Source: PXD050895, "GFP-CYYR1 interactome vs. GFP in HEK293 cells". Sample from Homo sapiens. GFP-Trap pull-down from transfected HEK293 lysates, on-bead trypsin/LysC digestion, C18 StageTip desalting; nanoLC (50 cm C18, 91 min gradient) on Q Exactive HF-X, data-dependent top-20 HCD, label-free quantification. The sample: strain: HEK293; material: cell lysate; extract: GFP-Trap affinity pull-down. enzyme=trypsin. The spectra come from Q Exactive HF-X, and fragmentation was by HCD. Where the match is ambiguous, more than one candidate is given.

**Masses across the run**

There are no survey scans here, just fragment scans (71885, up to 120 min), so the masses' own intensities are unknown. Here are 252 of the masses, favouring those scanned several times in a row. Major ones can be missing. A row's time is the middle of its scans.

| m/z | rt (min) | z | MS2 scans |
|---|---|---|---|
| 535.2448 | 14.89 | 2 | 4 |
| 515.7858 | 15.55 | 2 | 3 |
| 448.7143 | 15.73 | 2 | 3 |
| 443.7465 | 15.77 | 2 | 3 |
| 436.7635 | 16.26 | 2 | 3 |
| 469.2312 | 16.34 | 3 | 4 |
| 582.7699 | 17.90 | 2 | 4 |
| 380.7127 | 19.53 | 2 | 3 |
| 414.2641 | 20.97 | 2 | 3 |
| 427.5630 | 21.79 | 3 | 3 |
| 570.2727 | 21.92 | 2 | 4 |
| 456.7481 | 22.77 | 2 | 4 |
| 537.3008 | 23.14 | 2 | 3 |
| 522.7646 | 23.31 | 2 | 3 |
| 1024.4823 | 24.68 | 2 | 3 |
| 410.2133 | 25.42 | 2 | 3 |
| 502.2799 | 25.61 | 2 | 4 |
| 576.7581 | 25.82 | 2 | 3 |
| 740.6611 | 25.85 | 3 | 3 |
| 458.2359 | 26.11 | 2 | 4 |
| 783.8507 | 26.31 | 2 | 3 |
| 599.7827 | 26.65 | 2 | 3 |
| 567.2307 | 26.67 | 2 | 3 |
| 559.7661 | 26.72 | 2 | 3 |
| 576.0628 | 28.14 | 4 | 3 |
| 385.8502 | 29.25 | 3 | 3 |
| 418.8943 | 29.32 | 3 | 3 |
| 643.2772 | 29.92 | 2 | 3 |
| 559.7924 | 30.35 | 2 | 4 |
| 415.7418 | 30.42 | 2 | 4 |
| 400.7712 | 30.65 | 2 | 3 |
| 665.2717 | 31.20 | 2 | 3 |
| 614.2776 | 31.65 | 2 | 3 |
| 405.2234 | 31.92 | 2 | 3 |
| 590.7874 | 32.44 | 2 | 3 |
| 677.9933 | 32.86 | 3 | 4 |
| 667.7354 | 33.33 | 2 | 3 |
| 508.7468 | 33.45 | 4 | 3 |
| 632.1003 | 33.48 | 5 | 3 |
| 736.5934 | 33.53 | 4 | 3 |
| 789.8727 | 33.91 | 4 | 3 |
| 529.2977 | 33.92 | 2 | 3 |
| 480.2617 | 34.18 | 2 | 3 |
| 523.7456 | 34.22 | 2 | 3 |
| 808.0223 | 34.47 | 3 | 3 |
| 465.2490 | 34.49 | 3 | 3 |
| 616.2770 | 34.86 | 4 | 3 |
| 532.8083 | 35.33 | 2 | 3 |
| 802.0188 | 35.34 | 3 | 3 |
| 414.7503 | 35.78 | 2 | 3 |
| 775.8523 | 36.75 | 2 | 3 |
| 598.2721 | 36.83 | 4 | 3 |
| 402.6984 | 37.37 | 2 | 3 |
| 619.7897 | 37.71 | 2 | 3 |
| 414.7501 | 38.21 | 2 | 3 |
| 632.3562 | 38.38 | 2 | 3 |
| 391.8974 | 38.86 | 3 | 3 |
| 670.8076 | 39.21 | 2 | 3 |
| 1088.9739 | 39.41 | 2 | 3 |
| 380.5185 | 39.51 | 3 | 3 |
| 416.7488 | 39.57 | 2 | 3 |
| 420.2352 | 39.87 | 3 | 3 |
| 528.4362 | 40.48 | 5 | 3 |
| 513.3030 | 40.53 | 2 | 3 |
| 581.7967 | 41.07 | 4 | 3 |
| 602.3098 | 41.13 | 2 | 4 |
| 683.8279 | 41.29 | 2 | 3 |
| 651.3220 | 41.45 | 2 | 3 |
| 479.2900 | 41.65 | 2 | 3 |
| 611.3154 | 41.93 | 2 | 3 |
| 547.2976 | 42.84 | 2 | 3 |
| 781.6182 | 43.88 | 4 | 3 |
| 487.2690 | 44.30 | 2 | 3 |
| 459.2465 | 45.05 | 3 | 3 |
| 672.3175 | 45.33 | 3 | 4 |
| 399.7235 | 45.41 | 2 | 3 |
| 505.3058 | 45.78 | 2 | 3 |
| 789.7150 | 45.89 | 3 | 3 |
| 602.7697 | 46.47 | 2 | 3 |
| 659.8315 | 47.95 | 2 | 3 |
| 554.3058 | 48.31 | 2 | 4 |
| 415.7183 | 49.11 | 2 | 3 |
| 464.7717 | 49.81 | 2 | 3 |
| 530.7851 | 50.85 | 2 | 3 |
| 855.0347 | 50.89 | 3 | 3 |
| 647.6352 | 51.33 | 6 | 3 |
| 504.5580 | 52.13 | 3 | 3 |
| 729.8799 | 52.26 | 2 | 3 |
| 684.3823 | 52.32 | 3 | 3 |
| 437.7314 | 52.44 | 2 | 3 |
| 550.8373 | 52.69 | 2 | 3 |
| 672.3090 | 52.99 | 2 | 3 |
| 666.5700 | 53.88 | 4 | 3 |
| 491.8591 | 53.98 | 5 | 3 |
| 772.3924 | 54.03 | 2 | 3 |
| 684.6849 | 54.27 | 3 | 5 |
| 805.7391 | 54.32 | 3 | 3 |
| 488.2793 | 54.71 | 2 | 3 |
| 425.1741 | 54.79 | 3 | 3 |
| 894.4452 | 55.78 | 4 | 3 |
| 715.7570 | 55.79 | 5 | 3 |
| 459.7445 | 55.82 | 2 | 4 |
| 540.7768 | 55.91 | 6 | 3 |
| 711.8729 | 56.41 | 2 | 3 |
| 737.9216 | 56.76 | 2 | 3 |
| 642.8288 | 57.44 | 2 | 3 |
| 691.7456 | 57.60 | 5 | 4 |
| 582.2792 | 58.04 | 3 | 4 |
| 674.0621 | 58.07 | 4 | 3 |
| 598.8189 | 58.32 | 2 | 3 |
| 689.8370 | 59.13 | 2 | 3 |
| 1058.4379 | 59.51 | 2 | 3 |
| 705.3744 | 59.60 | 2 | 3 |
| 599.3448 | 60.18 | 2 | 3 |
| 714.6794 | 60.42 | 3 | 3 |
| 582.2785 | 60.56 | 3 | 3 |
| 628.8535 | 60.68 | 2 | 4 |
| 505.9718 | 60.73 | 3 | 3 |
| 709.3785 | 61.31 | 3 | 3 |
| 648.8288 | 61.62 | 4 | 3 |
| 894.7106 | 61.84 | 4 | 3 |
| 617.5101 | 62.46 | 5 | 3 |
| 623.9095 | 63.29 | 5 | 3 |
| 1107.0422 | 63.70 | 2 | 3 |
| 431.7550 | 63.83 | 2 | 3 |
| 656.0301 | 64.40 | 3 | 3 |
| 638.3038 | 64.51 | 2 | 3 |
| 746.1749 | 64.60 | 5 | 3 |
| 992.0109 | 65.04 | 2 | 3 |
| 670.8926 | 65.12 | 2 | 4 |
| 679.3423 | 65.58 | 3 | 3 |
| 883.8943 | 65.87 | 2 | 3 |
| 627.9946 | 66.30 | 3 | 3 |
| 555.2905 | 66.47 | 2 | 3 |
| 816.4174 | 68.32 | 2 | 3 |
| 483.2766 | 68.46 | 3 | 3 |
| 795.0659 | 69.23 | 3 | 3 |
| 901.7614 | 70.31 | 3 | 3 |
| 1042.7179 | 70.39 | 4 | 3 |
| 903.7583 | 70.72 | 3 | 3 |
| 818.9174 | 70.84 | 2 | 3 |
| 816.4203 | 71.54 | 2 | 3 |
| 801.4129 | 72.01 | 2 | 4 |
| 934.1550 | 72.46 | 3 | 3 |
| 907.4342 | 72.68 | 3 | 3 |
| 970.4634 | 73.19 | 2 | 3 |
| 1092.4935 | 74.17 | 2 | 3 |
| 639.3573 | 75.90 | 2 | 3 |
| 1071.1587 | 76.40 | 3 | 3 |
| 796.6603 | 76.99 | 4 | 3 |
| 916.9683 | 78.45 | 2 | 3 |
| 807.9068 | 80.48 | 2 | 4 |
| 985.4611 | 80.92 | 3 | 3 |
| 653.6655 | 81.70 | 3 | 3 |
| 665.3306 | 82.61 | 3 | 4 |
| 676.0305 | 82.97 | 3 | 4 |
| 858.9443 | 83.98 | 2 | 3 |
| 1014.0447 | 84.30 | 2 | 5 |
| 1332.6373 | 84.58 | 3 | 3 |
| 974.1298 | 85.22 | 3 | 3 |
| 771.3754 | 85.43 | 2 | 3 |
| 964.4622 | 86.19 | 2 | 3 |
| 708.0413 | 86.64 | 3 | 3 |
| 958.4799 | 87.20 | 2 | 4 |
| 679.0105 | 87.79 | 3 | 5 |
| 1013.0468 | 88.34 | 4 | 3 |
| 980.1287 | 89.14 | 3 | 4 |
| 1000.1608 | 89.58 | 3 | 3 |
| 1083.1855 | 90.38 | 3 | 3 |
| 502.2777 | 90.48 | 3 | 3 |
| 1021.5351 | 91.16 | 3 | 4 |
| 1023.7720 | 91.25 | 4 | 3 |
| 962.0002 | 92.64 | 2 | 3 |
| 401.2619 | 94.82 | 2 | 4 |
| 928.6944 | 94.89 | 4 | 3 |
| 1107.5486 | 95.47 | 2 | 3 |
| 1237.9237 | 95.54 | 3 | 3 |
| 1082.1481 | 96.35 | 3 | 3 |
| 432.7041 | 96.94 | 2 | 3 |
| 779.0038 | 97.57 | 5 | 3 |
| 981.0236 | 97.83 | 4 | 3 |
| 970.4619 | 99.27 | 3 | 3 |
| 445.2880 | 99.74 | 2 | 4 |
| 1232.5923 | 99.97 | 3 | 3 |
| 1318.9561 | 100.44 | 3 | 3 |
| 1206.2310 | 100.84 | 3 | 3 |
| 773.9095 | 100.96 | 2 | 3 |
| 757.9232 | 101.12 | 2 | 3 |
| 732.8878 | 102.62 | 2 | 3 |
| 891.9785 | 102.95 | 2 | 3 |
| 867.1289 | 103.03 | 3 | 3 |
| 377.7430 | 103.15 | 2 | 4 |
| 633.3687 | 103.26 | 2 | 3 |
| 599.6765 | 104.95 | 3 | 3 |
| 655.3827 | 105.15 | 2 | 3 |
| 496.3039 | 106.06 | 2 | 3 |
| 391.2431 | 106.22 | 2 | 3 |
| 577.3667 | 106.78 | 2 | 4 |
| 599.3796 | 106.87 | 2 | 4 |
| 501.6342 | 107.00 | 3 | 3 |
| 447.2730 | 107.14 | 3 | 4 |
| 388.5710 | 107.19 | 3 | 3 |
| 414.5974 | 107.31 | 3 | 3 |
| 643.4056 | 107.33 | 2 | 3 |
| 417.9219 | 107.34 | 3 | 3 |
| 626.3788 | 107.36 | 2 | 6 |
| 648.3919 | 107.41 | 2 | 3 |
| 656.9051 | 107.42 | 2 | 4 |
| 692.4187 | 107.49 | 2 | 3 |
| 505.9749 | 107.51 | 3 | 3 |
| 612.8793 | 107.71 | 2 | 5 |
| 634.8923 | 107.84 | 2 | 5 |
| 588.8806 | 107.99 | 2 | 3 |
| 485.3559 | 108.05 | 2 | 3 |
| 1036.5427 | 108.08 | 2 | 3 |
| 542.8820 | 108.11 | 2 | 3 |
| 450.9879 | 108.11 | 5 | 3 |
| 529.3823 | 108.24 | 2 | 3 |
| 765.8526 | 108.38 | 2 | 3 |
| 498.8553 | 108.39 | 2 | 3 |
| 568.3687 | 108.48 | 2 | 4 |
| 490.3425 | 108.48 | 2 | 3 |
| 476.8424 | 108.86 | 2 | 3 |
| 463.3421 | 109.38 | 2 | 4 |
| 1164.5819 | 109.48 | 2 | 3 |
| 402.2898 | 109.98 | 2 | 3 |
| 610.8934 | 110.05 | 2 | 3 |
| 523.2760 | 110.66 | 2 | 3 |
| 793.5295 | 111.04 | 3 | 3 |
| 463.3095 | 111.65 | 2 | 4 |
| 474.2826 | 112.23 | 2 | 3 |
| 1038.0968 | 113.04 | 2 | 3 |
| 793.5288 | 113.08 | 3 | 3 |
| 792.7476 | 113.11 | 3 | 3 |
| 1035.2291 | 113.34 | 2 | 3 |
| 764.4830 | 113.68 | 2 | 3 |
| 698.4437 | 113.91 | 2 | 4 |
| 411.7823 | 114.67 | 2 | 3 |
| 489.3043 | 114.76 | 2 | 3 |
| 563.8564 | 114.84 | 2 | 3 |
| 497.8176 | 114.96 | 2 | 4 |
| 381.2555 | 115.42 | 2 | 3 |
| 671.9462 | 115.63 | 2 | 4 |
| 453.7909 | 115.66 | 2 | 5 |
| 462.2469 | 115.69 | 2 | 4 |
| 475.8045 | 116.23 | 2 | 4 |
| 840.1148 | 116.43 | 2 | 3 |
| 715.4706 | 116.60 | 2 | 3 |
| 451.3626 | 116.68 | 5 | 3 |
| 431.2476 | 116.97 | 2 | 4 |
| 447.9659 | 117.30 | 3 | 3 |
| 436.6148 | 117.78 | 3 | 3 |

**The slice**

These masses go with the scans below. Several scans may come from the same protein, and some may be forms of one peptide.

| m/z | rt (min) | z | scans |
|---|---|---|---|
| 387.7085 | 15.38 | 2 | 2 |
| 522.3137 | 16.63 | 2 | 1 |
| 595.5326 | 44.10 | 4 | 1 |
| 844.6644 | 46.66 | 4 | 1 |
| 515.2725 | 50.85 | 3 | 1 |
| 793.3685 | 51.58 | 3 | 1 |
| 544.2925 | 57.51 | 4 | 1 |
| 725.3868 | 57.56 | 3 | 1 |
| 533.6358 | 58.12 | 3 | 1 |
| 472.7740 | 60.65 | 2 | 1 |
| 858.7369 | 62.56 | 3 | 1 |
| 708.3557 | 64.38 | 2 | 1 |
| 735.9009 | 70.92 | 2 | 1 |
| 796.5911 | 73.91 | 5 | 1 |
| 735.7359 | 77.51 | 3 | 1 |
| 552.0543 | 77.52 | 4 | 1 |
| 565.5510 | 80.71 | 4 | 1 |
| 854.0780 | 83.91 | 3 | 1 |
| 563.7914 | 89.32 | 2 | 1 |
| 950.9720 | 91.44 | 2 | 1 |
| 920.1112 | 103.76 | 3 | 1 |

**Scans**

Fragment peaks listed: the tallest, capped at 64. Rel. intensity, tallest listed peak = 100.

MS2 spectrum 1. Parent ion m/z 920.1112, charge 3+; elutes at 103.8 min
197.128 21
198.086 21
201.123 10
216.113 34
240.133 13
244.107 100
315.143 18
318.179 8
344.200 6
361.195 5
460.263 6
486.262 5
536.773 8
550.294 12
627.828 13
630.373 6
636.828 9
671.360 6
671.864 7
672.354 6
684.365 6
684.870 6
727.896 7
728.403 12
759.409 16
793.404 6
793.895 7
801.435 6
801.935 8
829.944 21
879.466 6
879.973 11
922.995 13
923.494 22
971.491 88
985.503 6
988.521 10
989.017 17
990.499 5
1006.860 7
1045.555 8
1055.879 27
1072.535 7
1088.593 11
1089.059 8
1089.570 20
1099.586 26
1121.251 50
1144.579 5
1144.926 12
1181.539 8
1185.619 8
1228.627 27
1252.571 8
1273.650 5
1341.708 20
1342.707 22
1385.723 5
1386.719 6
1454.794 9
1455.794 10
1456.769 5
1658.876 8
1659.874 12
Best match: not identified

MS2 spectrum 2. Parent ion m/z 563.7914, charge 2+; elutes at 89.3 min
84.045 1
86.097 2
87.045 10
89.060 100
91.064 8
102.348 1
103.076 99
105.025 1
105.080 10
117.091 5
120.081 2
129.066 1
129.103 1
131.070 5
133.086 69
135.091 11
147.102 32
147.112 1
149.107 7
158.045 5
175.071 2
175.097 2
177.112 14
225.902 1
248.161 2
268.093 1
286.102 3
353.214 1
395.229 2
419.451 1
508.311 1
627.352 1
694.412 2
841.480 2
Best match: no confident match

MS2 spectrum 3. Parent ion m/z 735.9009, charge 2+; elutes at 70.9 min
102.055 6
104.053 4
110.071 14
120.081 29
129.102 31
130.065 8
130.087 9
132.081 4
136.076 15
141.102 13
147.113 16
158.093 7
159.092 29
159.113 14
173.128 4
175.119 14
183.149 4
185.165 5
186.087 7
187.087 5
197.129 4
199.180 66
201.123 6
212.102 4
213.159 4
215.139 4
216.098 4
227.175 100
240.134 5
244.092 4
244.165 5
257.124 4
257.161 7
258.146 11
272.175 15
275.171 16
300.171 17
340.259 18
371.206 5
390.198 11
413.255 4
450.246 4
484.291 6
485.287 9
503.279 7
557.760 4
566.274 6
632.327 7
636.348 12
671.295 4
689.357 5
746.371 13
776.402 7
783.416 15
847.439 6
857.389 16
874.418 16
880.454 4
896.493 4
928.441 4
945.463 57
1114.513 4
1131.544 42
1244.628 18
Best match: LLLWAQNELDQK (very high, 99%)
Source protein: Glucose-induced degradation protein 8 homolog (GID8, Q9NWU2)
Fragment ions: 102.055 [immonium E], 129.102 [y1-H2O], 130.087 [y1-NH3], 147.113 [y1], 159.092 [immonium W], 199.180 [a2], 216.098 [int. NE-CO], 227.175 [b2], 244.092 [int. NE], 257.161 [y2-H2O], 258.146 [y2-NH3], 272.175 [int. LW-CO], 275.171 [y2], 300.171 [int. LW], 340.259 [b3], 371.206 [int. LWA], 390.198 [y3], 413.255 [int. LLW], 484.291 [int. LLWA], 503.279 [y4], 557.760 [y9-NH3++], 566.274 [y9++], 632.327 [y5], 746.371 [y6], 874.418 [y7], 928.441 [y8-NH3], 945.463 [y8], 1114.513 [y9-NH3], 1131.544 [y9], 1244.628 [y10]
Probably co-isolated: EDTNNLFSVQFR (2+), giving 175.119 [y1], 450.246 [y3], 636.348 [y5], 783.416 [y6], 896.493 [y7]

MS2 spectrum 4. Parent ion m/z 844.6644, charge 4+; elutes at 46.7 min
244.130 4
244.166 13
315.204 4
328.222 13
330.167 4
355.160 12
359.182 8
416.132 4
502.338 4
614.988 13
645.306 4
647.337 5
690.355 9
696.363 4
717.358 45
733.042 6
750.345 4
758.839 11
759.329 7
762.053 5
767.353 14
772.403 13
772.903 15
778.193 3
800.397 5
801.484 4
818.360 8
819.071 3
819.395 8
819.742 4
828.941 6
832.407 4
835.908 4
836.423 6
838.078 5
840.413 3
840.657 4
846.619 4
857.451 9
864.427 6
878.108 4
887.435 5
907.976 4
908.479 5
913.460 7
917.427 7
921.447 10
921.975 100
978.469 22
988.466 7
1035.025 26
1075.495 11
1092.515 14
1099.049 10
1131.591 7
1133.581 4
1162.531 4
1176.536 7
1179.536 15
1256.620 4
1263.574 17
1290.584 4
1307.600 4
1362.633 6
Best match: REYKPKPREPFDLGEPEQSNGGFPCTTAPK (high, 90%)
Source protein: Endophilin-A2 (SH3GL1, Q99961)
Fragment ions: 244.166 [y2], 315.204 [y3], 355.160 [int. PEQ], 359.182 [y7++], 614.988 [b15+++], 645.306 [y13-H2O++], 647.337 [b16+++], 690.355 [b17+++], 717.358 [y7], 733.042 [b18+++], 758.839 [y15-NH3++], 762.053 [b19+++], 767.353 [y15++], 772.403 [b12++], 772.903 [b12++ isotope], 819.071 [b21+++], 828.941 [b13++], 838.078 [b22+++], 840.413 [precursor-NH3++++], 840.657 [precursor-NH3++++ isotope], 857.451 [b14++], 864.427 [y8], 913.460 [b15-NH3++], 921.447 [y9], 921.975 [b15++], 978.469 [y10], 1035.025 [b17++], 1075.495 [y11-NH3], 1092.515 [y11], 1099.049 [b18++], 1162.531 [y12-NH3], 1179.536 [y12], 1256.620 [b22++], 1290.584 [y13-NH3], 1307.600 [y13]

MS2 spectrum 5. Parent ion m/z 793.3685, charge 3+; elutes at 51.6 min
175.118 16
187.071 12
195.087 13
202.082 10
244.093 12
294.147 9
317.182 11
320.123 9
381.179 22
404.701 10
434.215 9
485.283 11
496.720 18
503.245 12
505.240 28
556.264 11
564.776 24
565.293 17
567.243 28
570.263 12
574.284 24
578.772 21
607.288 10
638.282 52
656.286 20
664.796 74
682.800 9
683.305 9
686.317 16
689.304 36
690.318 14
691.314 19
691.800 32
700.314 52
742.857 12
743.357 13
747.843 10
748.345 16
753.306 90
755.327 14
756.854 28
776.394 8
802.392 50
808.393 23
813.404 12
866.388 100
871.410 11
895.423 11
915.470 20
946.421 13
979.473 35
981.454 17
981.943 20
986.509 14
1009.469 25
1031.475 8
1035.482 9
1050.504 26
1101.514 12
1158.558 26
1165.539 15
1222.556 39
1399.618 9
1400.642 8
Best match: HGKELGGESNFGDALLDAGESM[+15.9949]K (very high, 99%)
Source protein: Endophilin-A2 (SH3GL1, Q99961)
Fragment ions: 187.071 [int. GE], 195.087 [b2], 202.082 [int. SN], 244.093 [int. GGE], 294.147 [y2], 317.182 [y3-CH4SO], 320.123 [int. FGD], 381.179 [y3], 404.701 [b8++], 434.215 [b4-H2O], 496.720 [b10-NH3++], 503.245 [y5-CH4SO], 505.240 [b10++], 567.243 [y5], 570.263 [b11-NH3++], 574.284 [y6-CH4SO], 578.772 [b11++], 607.288 [b12++], 638.282 [y6], 656.286 [b13-NH3++], 664.796 [b13++], 689.304 [y7-CH4SO], 691.314 [b14-H2O++], 691.800 [b14-NH3++], 700.314 [b14++], 747.843 [b15-H2O++], 748.345 [b15-NH3++], 753.306 [y7], 756.854 [b15++], 802.392 [y8-CH4SO], 808.393 [b8], 813.404 [b16++], 866.388 [y8], 895.423 [b9], 915.470 [y9-CH4SO], 979.473 [y9], 986.509 [y10-CH4SO], 1009.469 [b10], 1050.504 [y10], 1158.558 [y12-CH4SO], 1165.539 [y11], 1222.556 [y12], 1399.618 [b14]

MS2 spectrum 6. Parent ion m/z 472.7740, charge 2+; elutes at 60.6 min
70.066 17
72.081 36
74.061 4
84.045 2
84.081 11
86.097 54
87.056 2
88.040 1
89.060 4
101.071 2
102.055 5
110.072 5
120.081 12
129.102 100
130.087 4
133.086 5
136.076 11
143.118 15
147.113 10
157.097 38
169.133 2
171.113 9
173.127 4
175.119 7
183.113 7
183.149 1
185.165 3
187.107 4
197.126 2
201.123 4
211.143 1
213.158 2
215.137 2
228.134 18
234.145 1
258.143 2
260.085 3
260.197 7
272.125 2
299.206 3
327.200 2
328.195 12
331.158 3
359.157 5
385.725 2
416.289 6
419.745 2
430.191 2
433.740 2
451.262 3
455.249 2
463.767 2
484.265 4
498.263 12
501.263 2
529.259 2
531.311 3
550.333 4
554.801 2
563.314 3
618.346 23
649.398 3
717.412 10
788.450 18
Best match: GVAVSDGVIK (very high, 99%)
Source protein: Cofilin-1 (CFL1, P23528)
Fragment ions: 72.081 [immonium V], 84.081 [immonium K-NH3], 86.097 [immonium L/I], 88.040 [immonium D], 129.102 [a2], 130.087 [y1-NH3], 143.118 [int. VA-CO], 147.113 [y1], 157.097 [b2], 171.113 [int. VA], 185.165 [int. VI-CO], 187.107 [int. VS], 213.158 [int. VI], 228.134 [b3], 258.143 [int. AVS], 260.085 [int. SDG], 260.197 [y2], 272.125 [int. DGV], 299.206 [a4], 327.200 [b4], 359.157 [int. VSDG], 385.725 [y8-H2O++], 416.289 [y4], 463.767 [precursor-H2O++], 501.263 [a6], 529.259 [b6], 531.311 [y5], 618.346 [y6], 717.412 [y7], 788.450 [y8]

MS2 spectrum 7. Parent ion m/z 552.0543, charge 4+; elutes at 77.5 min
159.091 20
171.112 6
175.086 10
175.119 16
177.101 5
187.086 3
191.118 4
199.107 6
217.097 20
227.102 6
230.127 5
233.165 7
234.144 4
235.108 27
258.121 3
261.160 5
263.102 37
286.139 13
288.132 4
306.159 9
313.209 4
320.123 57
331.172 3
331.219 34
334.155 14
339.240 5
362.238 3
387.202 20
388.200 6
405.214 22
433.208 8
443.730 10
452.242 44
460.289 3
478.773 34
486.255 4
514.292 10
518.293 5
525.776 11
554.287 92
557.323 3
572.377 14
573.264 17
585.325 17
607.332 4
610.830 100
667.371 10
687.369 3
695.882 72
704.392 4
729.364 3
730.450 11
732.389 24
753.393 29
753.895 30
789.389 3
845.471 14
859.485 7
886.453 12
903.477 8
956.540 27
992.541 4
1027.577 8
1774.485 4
Best match: KEDLVFIFWAPESAPLKSK (very high, 99%)
Source protein: Cofilin-1 (CFL1, P23528) (or a close relative)
Fragment ions: 159.091 [immonium W], 187.086 [b3++], 234.144 [y2], 313.209 [y6-H2O++], 339.240 [int. PLK], 362.238 [y3], 478.773 [y9++], 486.255 [b4], 514.292 [y10++], 572.377 [y5], 585.325 [b5], 607.332 [y11++], 704.392 [a6], 730.450 [y7], 732.389 [b6], 845.471 [b7], 859.485 [y8], 956.540 [y9], 992.541 [b8], 1027.577 [y10]

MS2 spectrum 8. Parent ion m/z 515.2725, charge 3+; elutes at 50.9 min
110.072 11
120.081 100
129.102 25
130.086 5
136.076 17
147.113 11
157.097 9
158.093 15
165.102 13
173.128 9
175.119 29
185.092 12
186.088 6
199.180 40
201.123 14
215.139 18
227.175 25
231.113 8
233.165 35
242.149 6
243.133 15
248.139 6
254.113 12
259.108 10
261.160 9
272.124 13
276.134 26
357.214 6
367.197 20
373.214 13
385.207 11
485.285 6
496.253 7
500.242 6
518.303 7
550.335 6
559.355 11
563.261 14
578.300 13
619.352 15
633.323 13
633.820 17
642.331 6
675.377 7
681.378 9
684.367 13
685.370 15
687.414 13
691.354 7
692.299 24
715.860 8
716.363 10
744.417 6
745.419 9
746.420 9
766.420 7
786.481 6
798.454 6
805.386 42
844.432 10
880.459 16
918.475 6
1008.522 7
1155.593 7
Best match: IFQFQNFTNTRK (very high, 99%)
Source protein: Pre-rRNA-processing protein TSR1 homolog (TSR1, Q2NL82)
Fragment ions: 120.081 [immonium F], 129.102 [y1-H2O], 130.086 [y1-NH3], 147.113 [y1], 233.165 [a2], 261.160 [b2], 496.253 [y8-NH3++], 518.303 [y4], 578.300 [y9++], 619.352 [y5], 633.323 [y10-H2O++], 633.820 [y10-NH3++], 642.331 [y10++], 715.860 [y11++], 716.363 [y11++ isotope], 766.420 [y6], 880.459 [y7], 1008.522 [y8], 1155.593 [y9]

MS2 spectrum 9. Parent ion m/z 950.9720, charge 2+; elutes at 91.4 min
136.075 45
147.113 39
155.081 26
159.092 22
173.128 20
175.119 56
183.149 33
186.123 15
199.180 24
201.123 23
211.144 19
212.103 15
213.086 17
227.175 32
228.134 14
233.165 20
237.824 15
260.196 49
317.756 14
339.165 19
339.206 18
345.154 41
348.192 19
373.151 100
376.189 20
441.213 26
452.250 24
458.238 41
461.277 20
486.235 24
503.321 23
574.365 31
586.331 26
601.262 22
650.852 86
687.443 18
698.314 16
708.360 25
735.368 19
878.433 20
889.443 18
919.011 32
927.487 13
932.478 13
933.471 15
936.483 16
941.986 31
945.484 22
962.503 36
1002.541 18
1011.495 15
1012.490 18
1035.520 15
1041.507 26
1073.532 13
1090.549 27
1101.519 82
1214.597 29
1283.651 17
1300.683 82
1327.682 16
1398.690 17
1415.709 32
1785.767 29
Best match: [-17.0265]-QNFIDPLQNLCEKDLK (high, 90%)
Source protein: Endophilin-A2 (SH3GL1, Q99961)
Fragment ions: 147.113 [y1], 183.149 [int. PL-CO], 211.144 [int. PL], 213.086 [int. DP], 228.134 [int. NL], 260.196 [y2], 345.154 [a3], 373.151 [b3], 376.189 [int. FID], 458.238 [a4], 486.235 [b4], 503.321 [y4], 601.262 [b5], 650.852 [y11++], 698.314 [b6], 708.360 [y12++], 735.368 [y6], 941.986 [precursor-H2O++], 945.484 [y8-NH3], 962.503 [y8], 1073.532 [y9-NH3], 1090.549 [y9], 1283.651 [y11-NH3], 1300.683 [y11], 1398.690 [y12-NH3], 1415.709 [y12]

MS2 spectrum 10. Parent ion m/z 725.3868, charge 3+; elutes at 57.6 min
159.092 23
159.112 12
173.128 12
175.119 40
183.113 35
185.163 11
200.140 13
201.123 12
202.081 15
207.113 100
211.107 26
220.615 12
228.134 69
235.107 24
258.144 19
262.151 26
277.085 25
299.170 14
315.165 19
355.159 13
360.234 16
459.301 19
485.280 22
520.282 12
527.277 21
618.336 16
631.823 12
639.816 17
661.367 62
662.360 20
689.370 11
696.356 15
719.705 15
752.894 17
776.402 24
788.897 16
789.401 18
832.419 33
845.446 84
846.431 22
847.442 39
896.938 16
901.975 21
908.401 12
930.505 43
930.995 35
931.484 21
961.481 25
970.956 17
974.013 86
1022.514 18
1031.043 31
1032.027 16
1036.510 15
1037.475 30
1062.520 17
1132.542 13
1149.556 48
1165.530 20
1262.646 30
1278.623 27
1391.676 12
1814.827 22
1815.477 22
Best match: LNSGLGQLILKEEMEKESR (very high, 99%)
Source protein: Actin-binding LIM protein 1 (ABLIM1, O14639)
Fragment ions: 175.119 [y1], 200.140 [a2], 202.081 [int. NS], 211.107 [b2-NH3], 228.134 [b2], 258.144 [int. KE], 262.151 [y2], 299.170 [int. LGQ], 315.165 [b3], 355.159 [b4-NH3], 485.280 [b5], 639.816 [y10++], 696.356 [y11++], 719.705 [precursor-NH3+++], 752.894 [y12++], 845.446 [y14++], 901.975 [y15++], 908.401 [y7], 930.505 [y16++], 974.013 [y17++], 1022.514 [y18-NH3++], 1031.043 [y18++], 1037.475 [y8], 1165.530 [y9], 1278.623 [y10]
Probably co-isolated: SFM[+15.9949]ESGGTVLSTNWSDVGKR (3+), giving 235.107 [b2], 360.234 [y3], 459.301 [y4], 661.367 [y6], 847.442 [y7], 961.481 [y8], 1149.556 [y10], 1262.646 [y11]

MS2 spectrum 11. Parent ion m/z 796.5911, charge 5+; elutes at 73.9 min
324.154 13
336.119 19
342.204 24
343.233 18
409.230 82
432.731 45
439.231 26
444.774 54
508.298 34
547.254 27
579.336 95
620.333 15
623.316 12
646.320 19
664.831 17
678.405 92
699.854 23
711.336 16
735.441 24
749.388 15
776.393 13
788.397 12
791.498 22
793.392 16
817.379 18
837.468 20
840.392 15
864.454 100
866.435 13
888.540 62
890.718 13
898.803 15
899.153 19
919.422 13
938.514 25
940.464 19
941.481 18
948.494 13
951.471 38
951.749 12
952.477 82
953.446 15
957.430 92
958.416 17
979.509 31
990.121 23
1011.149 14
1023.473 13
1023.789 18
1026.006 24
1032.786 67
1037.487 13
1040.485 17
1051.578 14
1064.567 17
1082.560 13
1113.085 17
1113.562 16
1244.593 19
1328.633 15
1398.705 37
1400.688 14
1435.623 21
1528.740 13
Best match: FSKFPAAQAPDPSETPKIETDHWPGPPSFAVVGPDMK (low, 60%)
Source protein: Actin-binding LIM protein 1 (ABLIM1, O14639), if the peptide is right
Fragment ions: 439.231 [b8++], 547.254 [y5], 646.320 [y6], 699.854 [y14++], 749.388 [b7], 940.464 [y26+++], 948.494 [b9], 1011.149 [y28+++], 1398.705 [y14]

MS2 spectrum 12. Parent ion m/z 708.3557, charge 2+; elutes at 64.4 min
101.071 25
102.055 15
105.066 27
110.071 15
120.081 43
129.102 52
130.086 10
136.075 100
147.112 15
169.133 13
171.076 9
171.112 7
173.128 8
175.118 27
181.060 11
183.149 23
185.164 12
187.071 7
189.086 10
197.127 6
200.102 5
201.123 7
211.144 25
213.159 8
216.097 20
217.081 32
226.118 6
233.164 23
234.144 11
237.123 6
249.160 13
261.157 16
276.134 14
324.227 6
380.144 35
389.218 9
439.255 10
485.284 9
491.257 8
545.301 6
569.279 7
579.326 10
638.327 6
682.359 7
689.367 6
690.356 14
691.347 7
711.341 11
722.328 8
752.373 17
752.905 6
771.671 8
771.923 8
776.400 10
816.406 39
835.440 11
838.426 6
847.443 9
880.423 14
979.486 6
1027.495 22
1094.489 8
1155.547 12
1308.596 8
Relative to scan 8, this peptide measures about 128.10 Da lighter. Recurring here: scan 8's b2. Shifted by that mass: scan 8's y5 to 491.257 (y4 here), y6 to 638.327 (y5 here), y7 to 752.373 (y6 here), y8 to 880.423 (y7 here), y9 to 1027.495 (y8 here).
Best match: IFQFQNFTNTR (very high, 99%)
Source protein: Pre-rRNA-processing protein TSR1 homolog (TSR1, Q2NL82)
Fragment ions: 101.071 [immonium Q], 120.081 [immonium F], 175.118 [y1], 233.164 [a2], 261.157 [b2], 389.218 [b3], 491.257 [y4], 569.279 [y9-H2O++], 638.327 [y5], 752.373 [y6], 880.423 [y7], 1027.495 [y8], 1155.547 [y9]
Probably co-isolated: TDYIPLLDVDEKTGNSESK (3+), giving 147.112 [y1], 217.081 [b2], 234.144 [y2], 380.144 [b3], 722.328 [y7], 1094.489 [y10], 1308.596 [y12]

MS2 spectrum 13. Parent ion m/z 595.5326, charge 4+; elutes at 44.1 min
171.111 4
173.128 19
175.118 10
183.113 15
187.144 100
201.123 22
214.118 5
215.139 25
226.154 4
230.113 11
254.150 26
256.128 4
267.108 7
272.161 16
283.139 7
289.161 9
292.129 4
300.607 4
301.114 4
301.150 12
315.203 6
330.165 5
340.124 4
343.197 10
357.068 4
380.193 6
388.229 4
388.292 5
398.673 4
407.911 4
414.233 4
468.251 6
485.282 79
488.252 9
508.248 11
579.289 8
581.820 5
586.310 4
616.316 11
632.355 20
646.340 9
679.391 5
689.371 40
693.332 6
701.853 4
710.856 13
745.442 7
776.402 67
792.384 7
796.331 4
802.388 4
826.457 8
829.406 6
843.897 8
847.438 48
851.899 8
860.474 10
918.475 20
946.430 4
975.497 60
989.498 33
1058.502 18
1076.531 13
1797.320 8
Best match: HELQANCYEEVKDRCTLAEK (high, 90%)
Source protein: Cofilin-1 (CFL1, P23528)
Fragment ions: 267.108 [b2], 272.161 [y5-H2O++], 330.165 [y3-NH3], 380.193 [b3], 398.673 [b7++], 508.248 [b4], 579.289 [b5], 581.820 [y10++], 646.340 [y11++], 693.332 [b6], 701.853 [y12-H2O++], 710.856 [y12++], 792.384 [y13++], 796.331 [b7], 843.897 [y14++]

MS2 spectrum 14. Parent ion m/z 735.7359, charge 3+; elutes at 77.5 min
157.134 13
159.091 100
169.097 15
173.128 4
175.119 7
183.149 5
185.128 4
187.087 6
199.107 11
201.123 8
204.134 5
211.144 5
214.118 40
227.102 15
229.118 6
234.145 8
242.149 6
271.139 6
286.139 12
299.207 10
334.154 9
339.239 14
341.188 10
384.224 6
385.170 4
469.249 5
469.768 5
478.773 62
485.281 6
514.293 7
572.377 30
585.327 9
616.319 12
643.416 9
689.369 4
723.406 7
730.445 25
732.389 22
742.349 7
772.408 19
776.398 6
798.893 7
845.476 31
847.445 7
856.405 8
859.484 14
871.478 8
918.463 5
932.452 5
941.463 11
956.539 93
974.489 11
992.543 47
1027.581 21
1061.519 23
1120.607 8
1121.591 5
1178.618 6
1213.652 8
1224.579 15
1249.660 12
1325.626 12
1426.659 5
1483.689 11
The same neutral mass as scan 7, in a different charge state and at about the same time. Shared peaks include scan 7's y2, y5, y7, y8, y9, y9++, y10 and y10++.
Best match: KEDLVFIFWAPESAPLKSK (very high, 99%)
Source protein: Cofilin-1 (CFL1, P23528) (or a close relative)
Fragment ions: 159.091 [immonium W], 169.097 [int. AP], 183.149 [int. PL-CO], 187.087 [b3++], 199.107 [int. PE-CO], 201.123 [int. DL-CO], 211.144 [int. PL], 227.102 [int. PE], 229.118 [int. DL], 234.145 [y2], 334.154 [int. FW], 339.239 [int. PLK], 385.170 [int. APES], 469.768 [y9-H2O++], 478.773 [y9++], 514.293 [y10++], 572.377 [y5], 585.327 [b5], 643.416 [y6], 730.445 [y7], 732.389 [b6], 845.476 [b7], 859.484 [y8], 956.539 [y9], 992.543 [b8], 1027.581 [y10], 1178.618 [b9], 1213.652 [y11], 1249.660 [b10]

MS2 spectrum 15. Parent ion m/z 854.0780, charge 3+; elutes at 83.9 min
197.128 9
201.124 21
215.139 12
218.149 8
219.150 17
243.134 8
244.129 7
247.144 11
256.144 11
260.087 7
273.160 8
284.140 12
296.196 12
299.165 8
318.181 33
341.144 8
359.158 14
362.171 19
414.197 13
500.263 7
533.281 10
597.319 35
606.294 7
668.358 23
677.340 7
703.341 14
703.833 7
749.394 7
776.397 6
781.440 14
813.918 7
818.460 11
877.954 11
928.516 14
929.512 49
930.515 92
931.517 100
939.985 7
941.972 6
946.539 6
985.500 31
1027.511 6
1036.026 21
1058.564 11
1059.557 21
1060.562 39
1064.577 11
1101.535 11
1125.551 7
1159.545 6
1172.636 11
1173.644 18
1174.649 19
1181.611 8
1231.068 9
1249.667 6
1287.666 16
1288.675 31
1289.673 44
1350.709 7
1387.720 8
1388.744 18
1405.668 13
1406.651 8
Best match: VGSDMTSQQEFTSCLKETLSGLAK (very high, 99%)
Source protein: Peroxisomal biogenesis factor 19 (PEX19, P40855)
Fragment ions: 201.124 [y2-NH3], 218.149 [y2], 244.129 [b3], 341.144 [b4-H2O], 359.158 [b4], 749.394 [y14++], 813.918 [y15++], 818.460 [y8], 877.954 [y16++], 929.512 [y9-NH3], 941.972 [y17++], 946.539 [y9], 985.500 [y18++], 1027.511 [y19-NH3++], 1036.026 [y19++], 1101.535 [y20++], 1231.068 [y23++], 1249.667 [y12], 1350.709 [y13]

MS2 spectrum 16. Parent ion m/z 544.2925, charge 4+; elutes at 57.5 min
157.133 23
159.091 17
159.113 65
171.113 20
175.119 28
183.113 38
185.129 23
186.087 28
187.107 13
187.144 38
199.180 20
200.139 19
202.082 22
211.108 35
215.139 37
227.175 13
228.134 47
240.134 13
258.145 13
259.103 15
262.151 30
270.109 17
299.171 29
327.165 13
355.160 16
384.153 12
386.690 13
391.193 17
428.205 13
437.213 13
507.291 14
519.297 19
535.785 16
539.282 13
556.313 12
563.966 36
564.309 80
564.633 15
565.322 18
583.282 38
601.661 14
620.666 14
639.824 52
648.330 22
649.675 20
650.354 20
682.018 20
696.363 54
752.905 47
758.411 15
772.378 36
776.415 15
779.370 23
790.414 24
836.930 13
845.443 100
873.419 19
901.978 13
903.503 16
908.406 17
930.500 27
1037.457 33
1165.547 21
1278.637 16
The same neutral mass as scan 10, in a different charge state and at about the same time. Recurring here: that scan's y9, y10, y10++, y11++, y12++, y14++, y15++ and y16++.
Best match: LNSGLGQLILKEEMEKESR (very high, 99%)
Source protein: Actin-binding LIM protein 1 (ABLIM1, O14639)
Fragment ions: 171.113 [int. GL], 175.119 [y1], 186.087 [int. GQ], 199.180 [int. LI-CO], 200.139 [a2], 202.082 [int. NS], 211.108 [b2-NH3], 227.175 [int. LI], 228.134 [b2], 240.134 [int. KE-H2O], 258.145 [int. KE], 259.103 [int. NSG], 262.151 [y2], 299.171 [int. LGQ], 355.160 [b4-NH3], 391.193 [y3], 563.966 [y14+++], 583.282 [y9++], 601.661 [y15+++], 620.666 [y16+++], 639.824 [y10++], 648.330 [y5], 649.675 [y17+++], 696.363 [y11++], 752.905 [y12++], 779.370 [y6], 836.930 [y14-NH3++], 845.443 [y14++], 901.978 [y15++], 908.406 [y7], 930.500 [y16++], 1037.457 [y8], 1165.547 [y9], 1278.637 [y10]

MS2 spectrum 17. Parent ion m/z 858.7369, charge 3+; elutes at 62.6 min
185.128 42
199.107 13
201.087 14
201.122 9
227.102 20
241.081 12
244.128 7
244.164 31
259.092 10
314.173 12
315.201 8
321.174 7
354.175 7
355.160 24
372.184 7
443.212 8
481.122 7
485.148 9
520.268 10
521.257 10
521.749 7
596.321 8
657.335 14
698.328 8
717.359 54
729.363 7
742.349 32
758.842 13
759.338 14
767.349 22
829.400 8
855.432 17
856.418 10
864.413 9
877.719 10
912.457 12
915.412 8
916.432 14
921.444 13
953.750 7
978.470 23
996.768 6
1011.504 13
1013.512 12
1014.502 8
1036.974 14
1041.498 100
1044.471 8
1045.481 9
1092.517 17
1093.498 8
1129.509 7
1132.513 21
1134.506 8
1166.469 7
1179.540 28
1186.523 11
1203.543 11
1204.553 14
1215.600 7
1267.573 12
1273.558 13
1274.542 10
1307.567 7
Relative to scan 4, this peptide measures about 801.44 Da lighter. Recurring here: scan 4's y3, y7, y8, y9, y10, y11, y12 and y15++. Moved by the same mass, divided by the ion's charge: scan 4's b15++ to 521.257 (b9++ here), b18++ to 698.328 (b12++ here).
Best match: PREPFDLGEPEQSNGGFPCTTAPK (very high, 99%)
Source protein: Endophilin-A2 (SH3GL1, Q99961)
Fragment ions: 199.107 [int. EP-CO], 227.102 [int. EP], 244.164 [y2], 315.201 [y3], 355.160 [int. PEQ], 521.257 [b9++], 698.328 [b12++], 717.359 [y7], 742.349 [b6], 758.842 [y15-NH3++], 759.338 [y15-NH3++ isotope], 767.349 [y15++], 855.432 [b7], 864.413 [y8], 912.457 [b8], 921.444 [y9], 978.470 [y10], 1041.498 [b9], 1092.517 [y11], 1179.540 [y12], 1267.573 [b11]

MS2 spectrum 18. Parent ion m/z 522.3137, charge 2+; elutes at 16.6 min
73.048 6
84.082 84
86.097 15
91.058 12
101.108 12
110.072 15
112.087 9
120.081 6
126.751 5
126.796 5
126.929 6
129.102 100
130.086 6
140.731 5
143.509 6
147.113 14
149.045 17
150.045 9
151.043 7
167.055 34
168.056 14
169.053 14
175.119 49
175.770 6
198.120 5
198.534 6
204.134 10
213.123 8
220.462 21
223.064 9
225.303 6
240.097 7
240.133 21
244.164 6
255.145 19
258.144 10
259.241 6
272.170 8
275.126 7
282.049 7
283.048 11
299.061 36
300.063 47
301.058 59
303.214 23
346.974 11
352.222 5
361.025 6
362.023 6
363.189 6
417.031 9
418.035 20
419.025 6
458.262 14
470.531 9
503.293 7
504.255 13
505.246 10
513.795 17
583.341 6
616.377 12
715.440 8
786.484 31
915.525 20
Best match: KEAVLAEKR (very high, 99%)
Source protein: Pre-rRNA-processing protein TSR1 homolog (TSR1, Q2NL82)
Fragment ions: 84.082 [immonium K-NH3], 86.097 [immonium L/I], 101.108 [a1], 112.087 [immonium R-NH3], 175.119 [y1], 240.133 [b2-H2O], 258.144 [b2], 303.214 [y2], 458.262 [y8++], 503.293 [y4], 513.795 [precursor-NH3++], 616.377 [y5], 715.440 [y6], 786.484 [y7], 915.525 [y8]

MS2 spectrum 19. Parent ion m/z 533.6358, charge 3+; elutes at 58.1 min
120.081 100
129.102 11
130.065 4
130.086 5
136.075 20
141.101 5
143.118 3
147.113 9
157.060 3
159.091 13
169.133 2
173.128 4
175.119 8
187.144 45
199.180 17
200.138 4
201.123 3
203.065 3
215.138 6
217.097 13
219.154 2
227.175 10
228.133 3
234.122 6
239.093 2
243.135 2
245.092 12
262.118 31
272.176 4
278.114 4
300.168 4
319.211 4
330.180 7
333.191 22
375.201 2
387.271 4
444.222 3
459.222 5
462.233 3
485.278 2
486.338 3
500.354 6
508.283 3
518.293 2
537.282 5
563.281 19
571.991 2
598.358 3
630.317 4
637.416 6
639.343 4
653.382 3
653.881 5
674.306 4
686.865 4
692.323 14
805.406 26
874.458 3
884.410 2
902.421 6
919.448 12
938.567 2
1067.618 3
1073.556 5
Against scan 3, the neutral mass is about 128.10 Da heavier. Shared peaks include that scan's b2 and y1. Shifted by that mass, divided by the ion's charge: that scan's y3 to 518.293 (y4 here), y6 to 874.458 (y7 here), y8 to 1073.556 (y9 here), y9++ to 630.317 (y10++ here).
Best match: LLLWAQNELDQKK (high, 90%)
Source protein: Glucose-induced degradation protein 8 homolog (GID8, Q9NWU2)
Fragment ions: 129.102 [y1-H2O], 130.086 [y1-NH3], 147.113 [y1], 159.091 [immonium W], 199.180 [a2], 227.175 [b2], 518.293 [y4], 537.282 [y9++], 630.317 [y10++], 686.865 [y11++], 874.458 [y7], 1073.556 [y9]
Probably co-isolated: FNLETEWK (2+), giving 262.118 [b2], 333.191 [y2], 375.201 [b3], 462.233 [y3], 563.281 [y4], 692.323 [y5], 805.406 [y6], 919.448 [y7]

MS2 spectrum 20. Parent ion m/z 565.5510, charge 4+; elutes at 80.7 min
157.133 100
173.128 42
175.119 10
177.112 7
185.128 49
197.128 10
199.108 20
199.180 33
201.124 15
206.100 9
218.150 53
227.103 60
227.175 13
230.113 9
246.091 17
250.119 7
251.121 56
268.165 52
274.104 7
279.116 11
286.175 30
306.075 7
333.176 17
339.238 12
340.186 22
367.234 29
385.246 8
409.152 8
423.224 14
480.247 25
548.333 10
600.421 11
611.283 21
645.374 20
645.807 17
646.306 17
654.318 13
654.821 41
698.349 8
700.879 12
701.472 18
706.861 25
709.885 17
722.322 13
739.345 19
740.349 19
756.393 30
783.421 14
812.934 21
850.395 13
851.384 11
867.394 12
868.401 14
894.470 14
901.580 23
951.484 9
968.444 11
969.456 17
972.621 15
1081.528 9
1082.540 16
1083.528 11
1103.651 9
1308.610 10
Best match: LIMNYLVTEGFKEAAEKFR (high, 90%)
Source protein: Glucose-induced degradation protein 8 homolog (GID8, Q9NWU2)
Fragment ions: 175.119 [y1], 199.180 [a2], 227.175 [b2], 698.349 [y12-NH3++], 706.861 [y12++], 756.393 [y13++], 812.934 [y14++], 894.470 [y15++], 951.484 [y16++]
Probably co-isolated: ALTVPELTQQMFDAK (3+), giving 185.128 [b2], 218.150 [y2], 286.175 [b3], 333.176 [y3], 385.246 [b4], 480.247 [y4], 611.283 [y5], 739.345 [y6], 968.444 [y8], 1081.528 [y9]

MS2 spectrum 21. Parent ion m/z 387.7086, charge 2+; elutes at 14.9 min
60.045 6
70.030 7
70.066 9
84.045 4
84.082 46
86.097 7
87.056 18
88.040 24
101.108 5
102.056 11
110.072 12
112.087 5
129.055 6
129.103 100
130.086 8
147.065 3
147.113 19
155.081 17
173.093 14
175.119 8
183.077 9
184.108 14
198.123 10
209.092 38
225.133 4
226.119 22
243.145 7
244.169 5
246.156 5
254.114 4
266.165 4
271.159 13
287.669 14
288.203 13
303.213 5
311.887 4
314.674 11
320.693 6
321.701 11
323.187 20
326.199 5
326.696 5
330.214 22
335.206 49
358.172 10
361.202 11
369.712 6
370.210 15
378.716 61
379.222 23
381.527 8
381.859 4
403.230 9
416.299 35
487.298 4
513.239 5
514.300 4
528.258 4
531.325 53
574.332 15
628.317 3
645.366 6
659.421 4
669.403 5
Best match: EASSRPK (very high, 98%)
Source protein: Endophilin-A2 (SH3GL1, Q99961) (or a close relative)
Fragment ions: 60.045 [immonium S], 70.066 [immonium P], 84.045 [immonium E-H2O], 84.082 [immonium K-NH3], 101.108 [immonium K], 102.056 [a1], 112.087 [immonium R-NH3], 129.103 [y1-H2O], 130.086 [y1-NH3], 147.113 [y1], 173.093 [a2], 183.077 [b2-H2O], 244.169 [y2], 287.669 [y5++], 314.674 [y6-NH3++], 323.187 [y6++], 487.298 [y4], 513.239 [b5-H2O], 574.332 [y5], 645.366 [y6]

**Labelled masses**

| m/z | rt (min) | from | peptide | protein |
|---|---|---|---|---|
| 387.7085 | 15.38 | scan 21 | EASSRPK | SH3GL1 (or a close relative) |
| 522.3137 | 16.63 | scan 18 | KEAVLAEKR | TSR1 |
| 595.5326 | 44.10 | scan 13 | HELQANCYEEVKDRCTLAEK | CFL1 |
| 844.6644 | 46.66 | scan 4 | REYKPKPREPFDLGEPEQSNGGFPCTTAPK | SH3GL1 |
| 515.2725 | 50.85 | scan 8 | IFQFQNFTNTRK | TSR1 |
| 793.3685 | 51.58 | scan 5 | HGKELGGESNFGDALLDAGESM[+15.9949]K | SH3GL1 |
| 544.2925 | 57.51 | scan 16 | LNSGLGQLILKEEMEKESR | ABLIM1 |
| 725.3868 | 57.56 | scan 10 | LNSGLGQLILKEEMEKESR | ABLIM1 |
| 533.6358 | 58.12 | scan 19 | LLLWAQNELDQKK | GID8 |
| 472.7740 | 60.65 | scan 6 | GVAVSDGVIK | CFL1 |
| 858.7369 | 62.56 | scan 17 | PREPFDLGEPEQSNGGFPCTTAPK | SH3GL1 |
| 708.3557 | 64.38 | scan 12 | IFQFQNFTNTR | TSR1 |
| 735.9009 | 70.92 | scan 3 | LLLWAQNELDQK | GID8 |
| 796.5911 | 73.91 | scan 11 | FSKFPAAQAPDPSETPKIETDHWPGPPSFAVVGPDMK (uncertain) | ABLIM1, if the peptide is right |
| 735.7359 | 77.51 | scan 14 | KEDLVFIFWAPESAPLKSK | CFL1 (or a close relative) |
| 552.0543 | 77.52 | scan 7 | KEDLVFIFWAPESAPLKSK | CFL1 (or a close relative) |
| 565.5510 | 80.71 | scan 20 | LIMNYLVTEGFKEAAEKFR | GID8 |
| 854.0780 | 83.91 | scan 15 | VGSDMTSQQEFTSCLKETLSGLAK | PEX19 |
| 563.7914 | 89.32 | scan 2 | unknown | - |
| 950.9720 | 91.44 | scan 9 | [-17.0265]-QNFIDPLQNLCEKDLK | SH3GL1 |
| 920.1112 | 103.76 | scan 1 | unknown | - |

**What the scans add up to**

- Scans 3, 19 and 20: 3 peptides of Glucose-induced degradation protein 8 homolog (GID8, Q9NWU2). These scans cover residues 32-50 and 198-210 of its 228 residues.
- Scans 4, 5, 9, 17 and 21: 5 peptides of Endophilin-A2 (SH3GL1, Q99961). These scans cover residues 100-122, 137-152 and 246-282 of its 368 residues. 1 of the peptides could also come from a close relative.
- Scans 6, 7, 13 and 14: 3 peptides of Cofilin-1 (CFL1, P23528). These scans cover residues 4-13, 96-114 and 133-152 of its 166 residues. 1 of the peptides could also come from a close relative.
- Scans 8, 12 and 18: 3 peptides of Pre-rRNA-processing protein TSR1 homolog (TSR1, Q2NL82). These scans cover residues 65-73 and 527-538 of its 804 residues.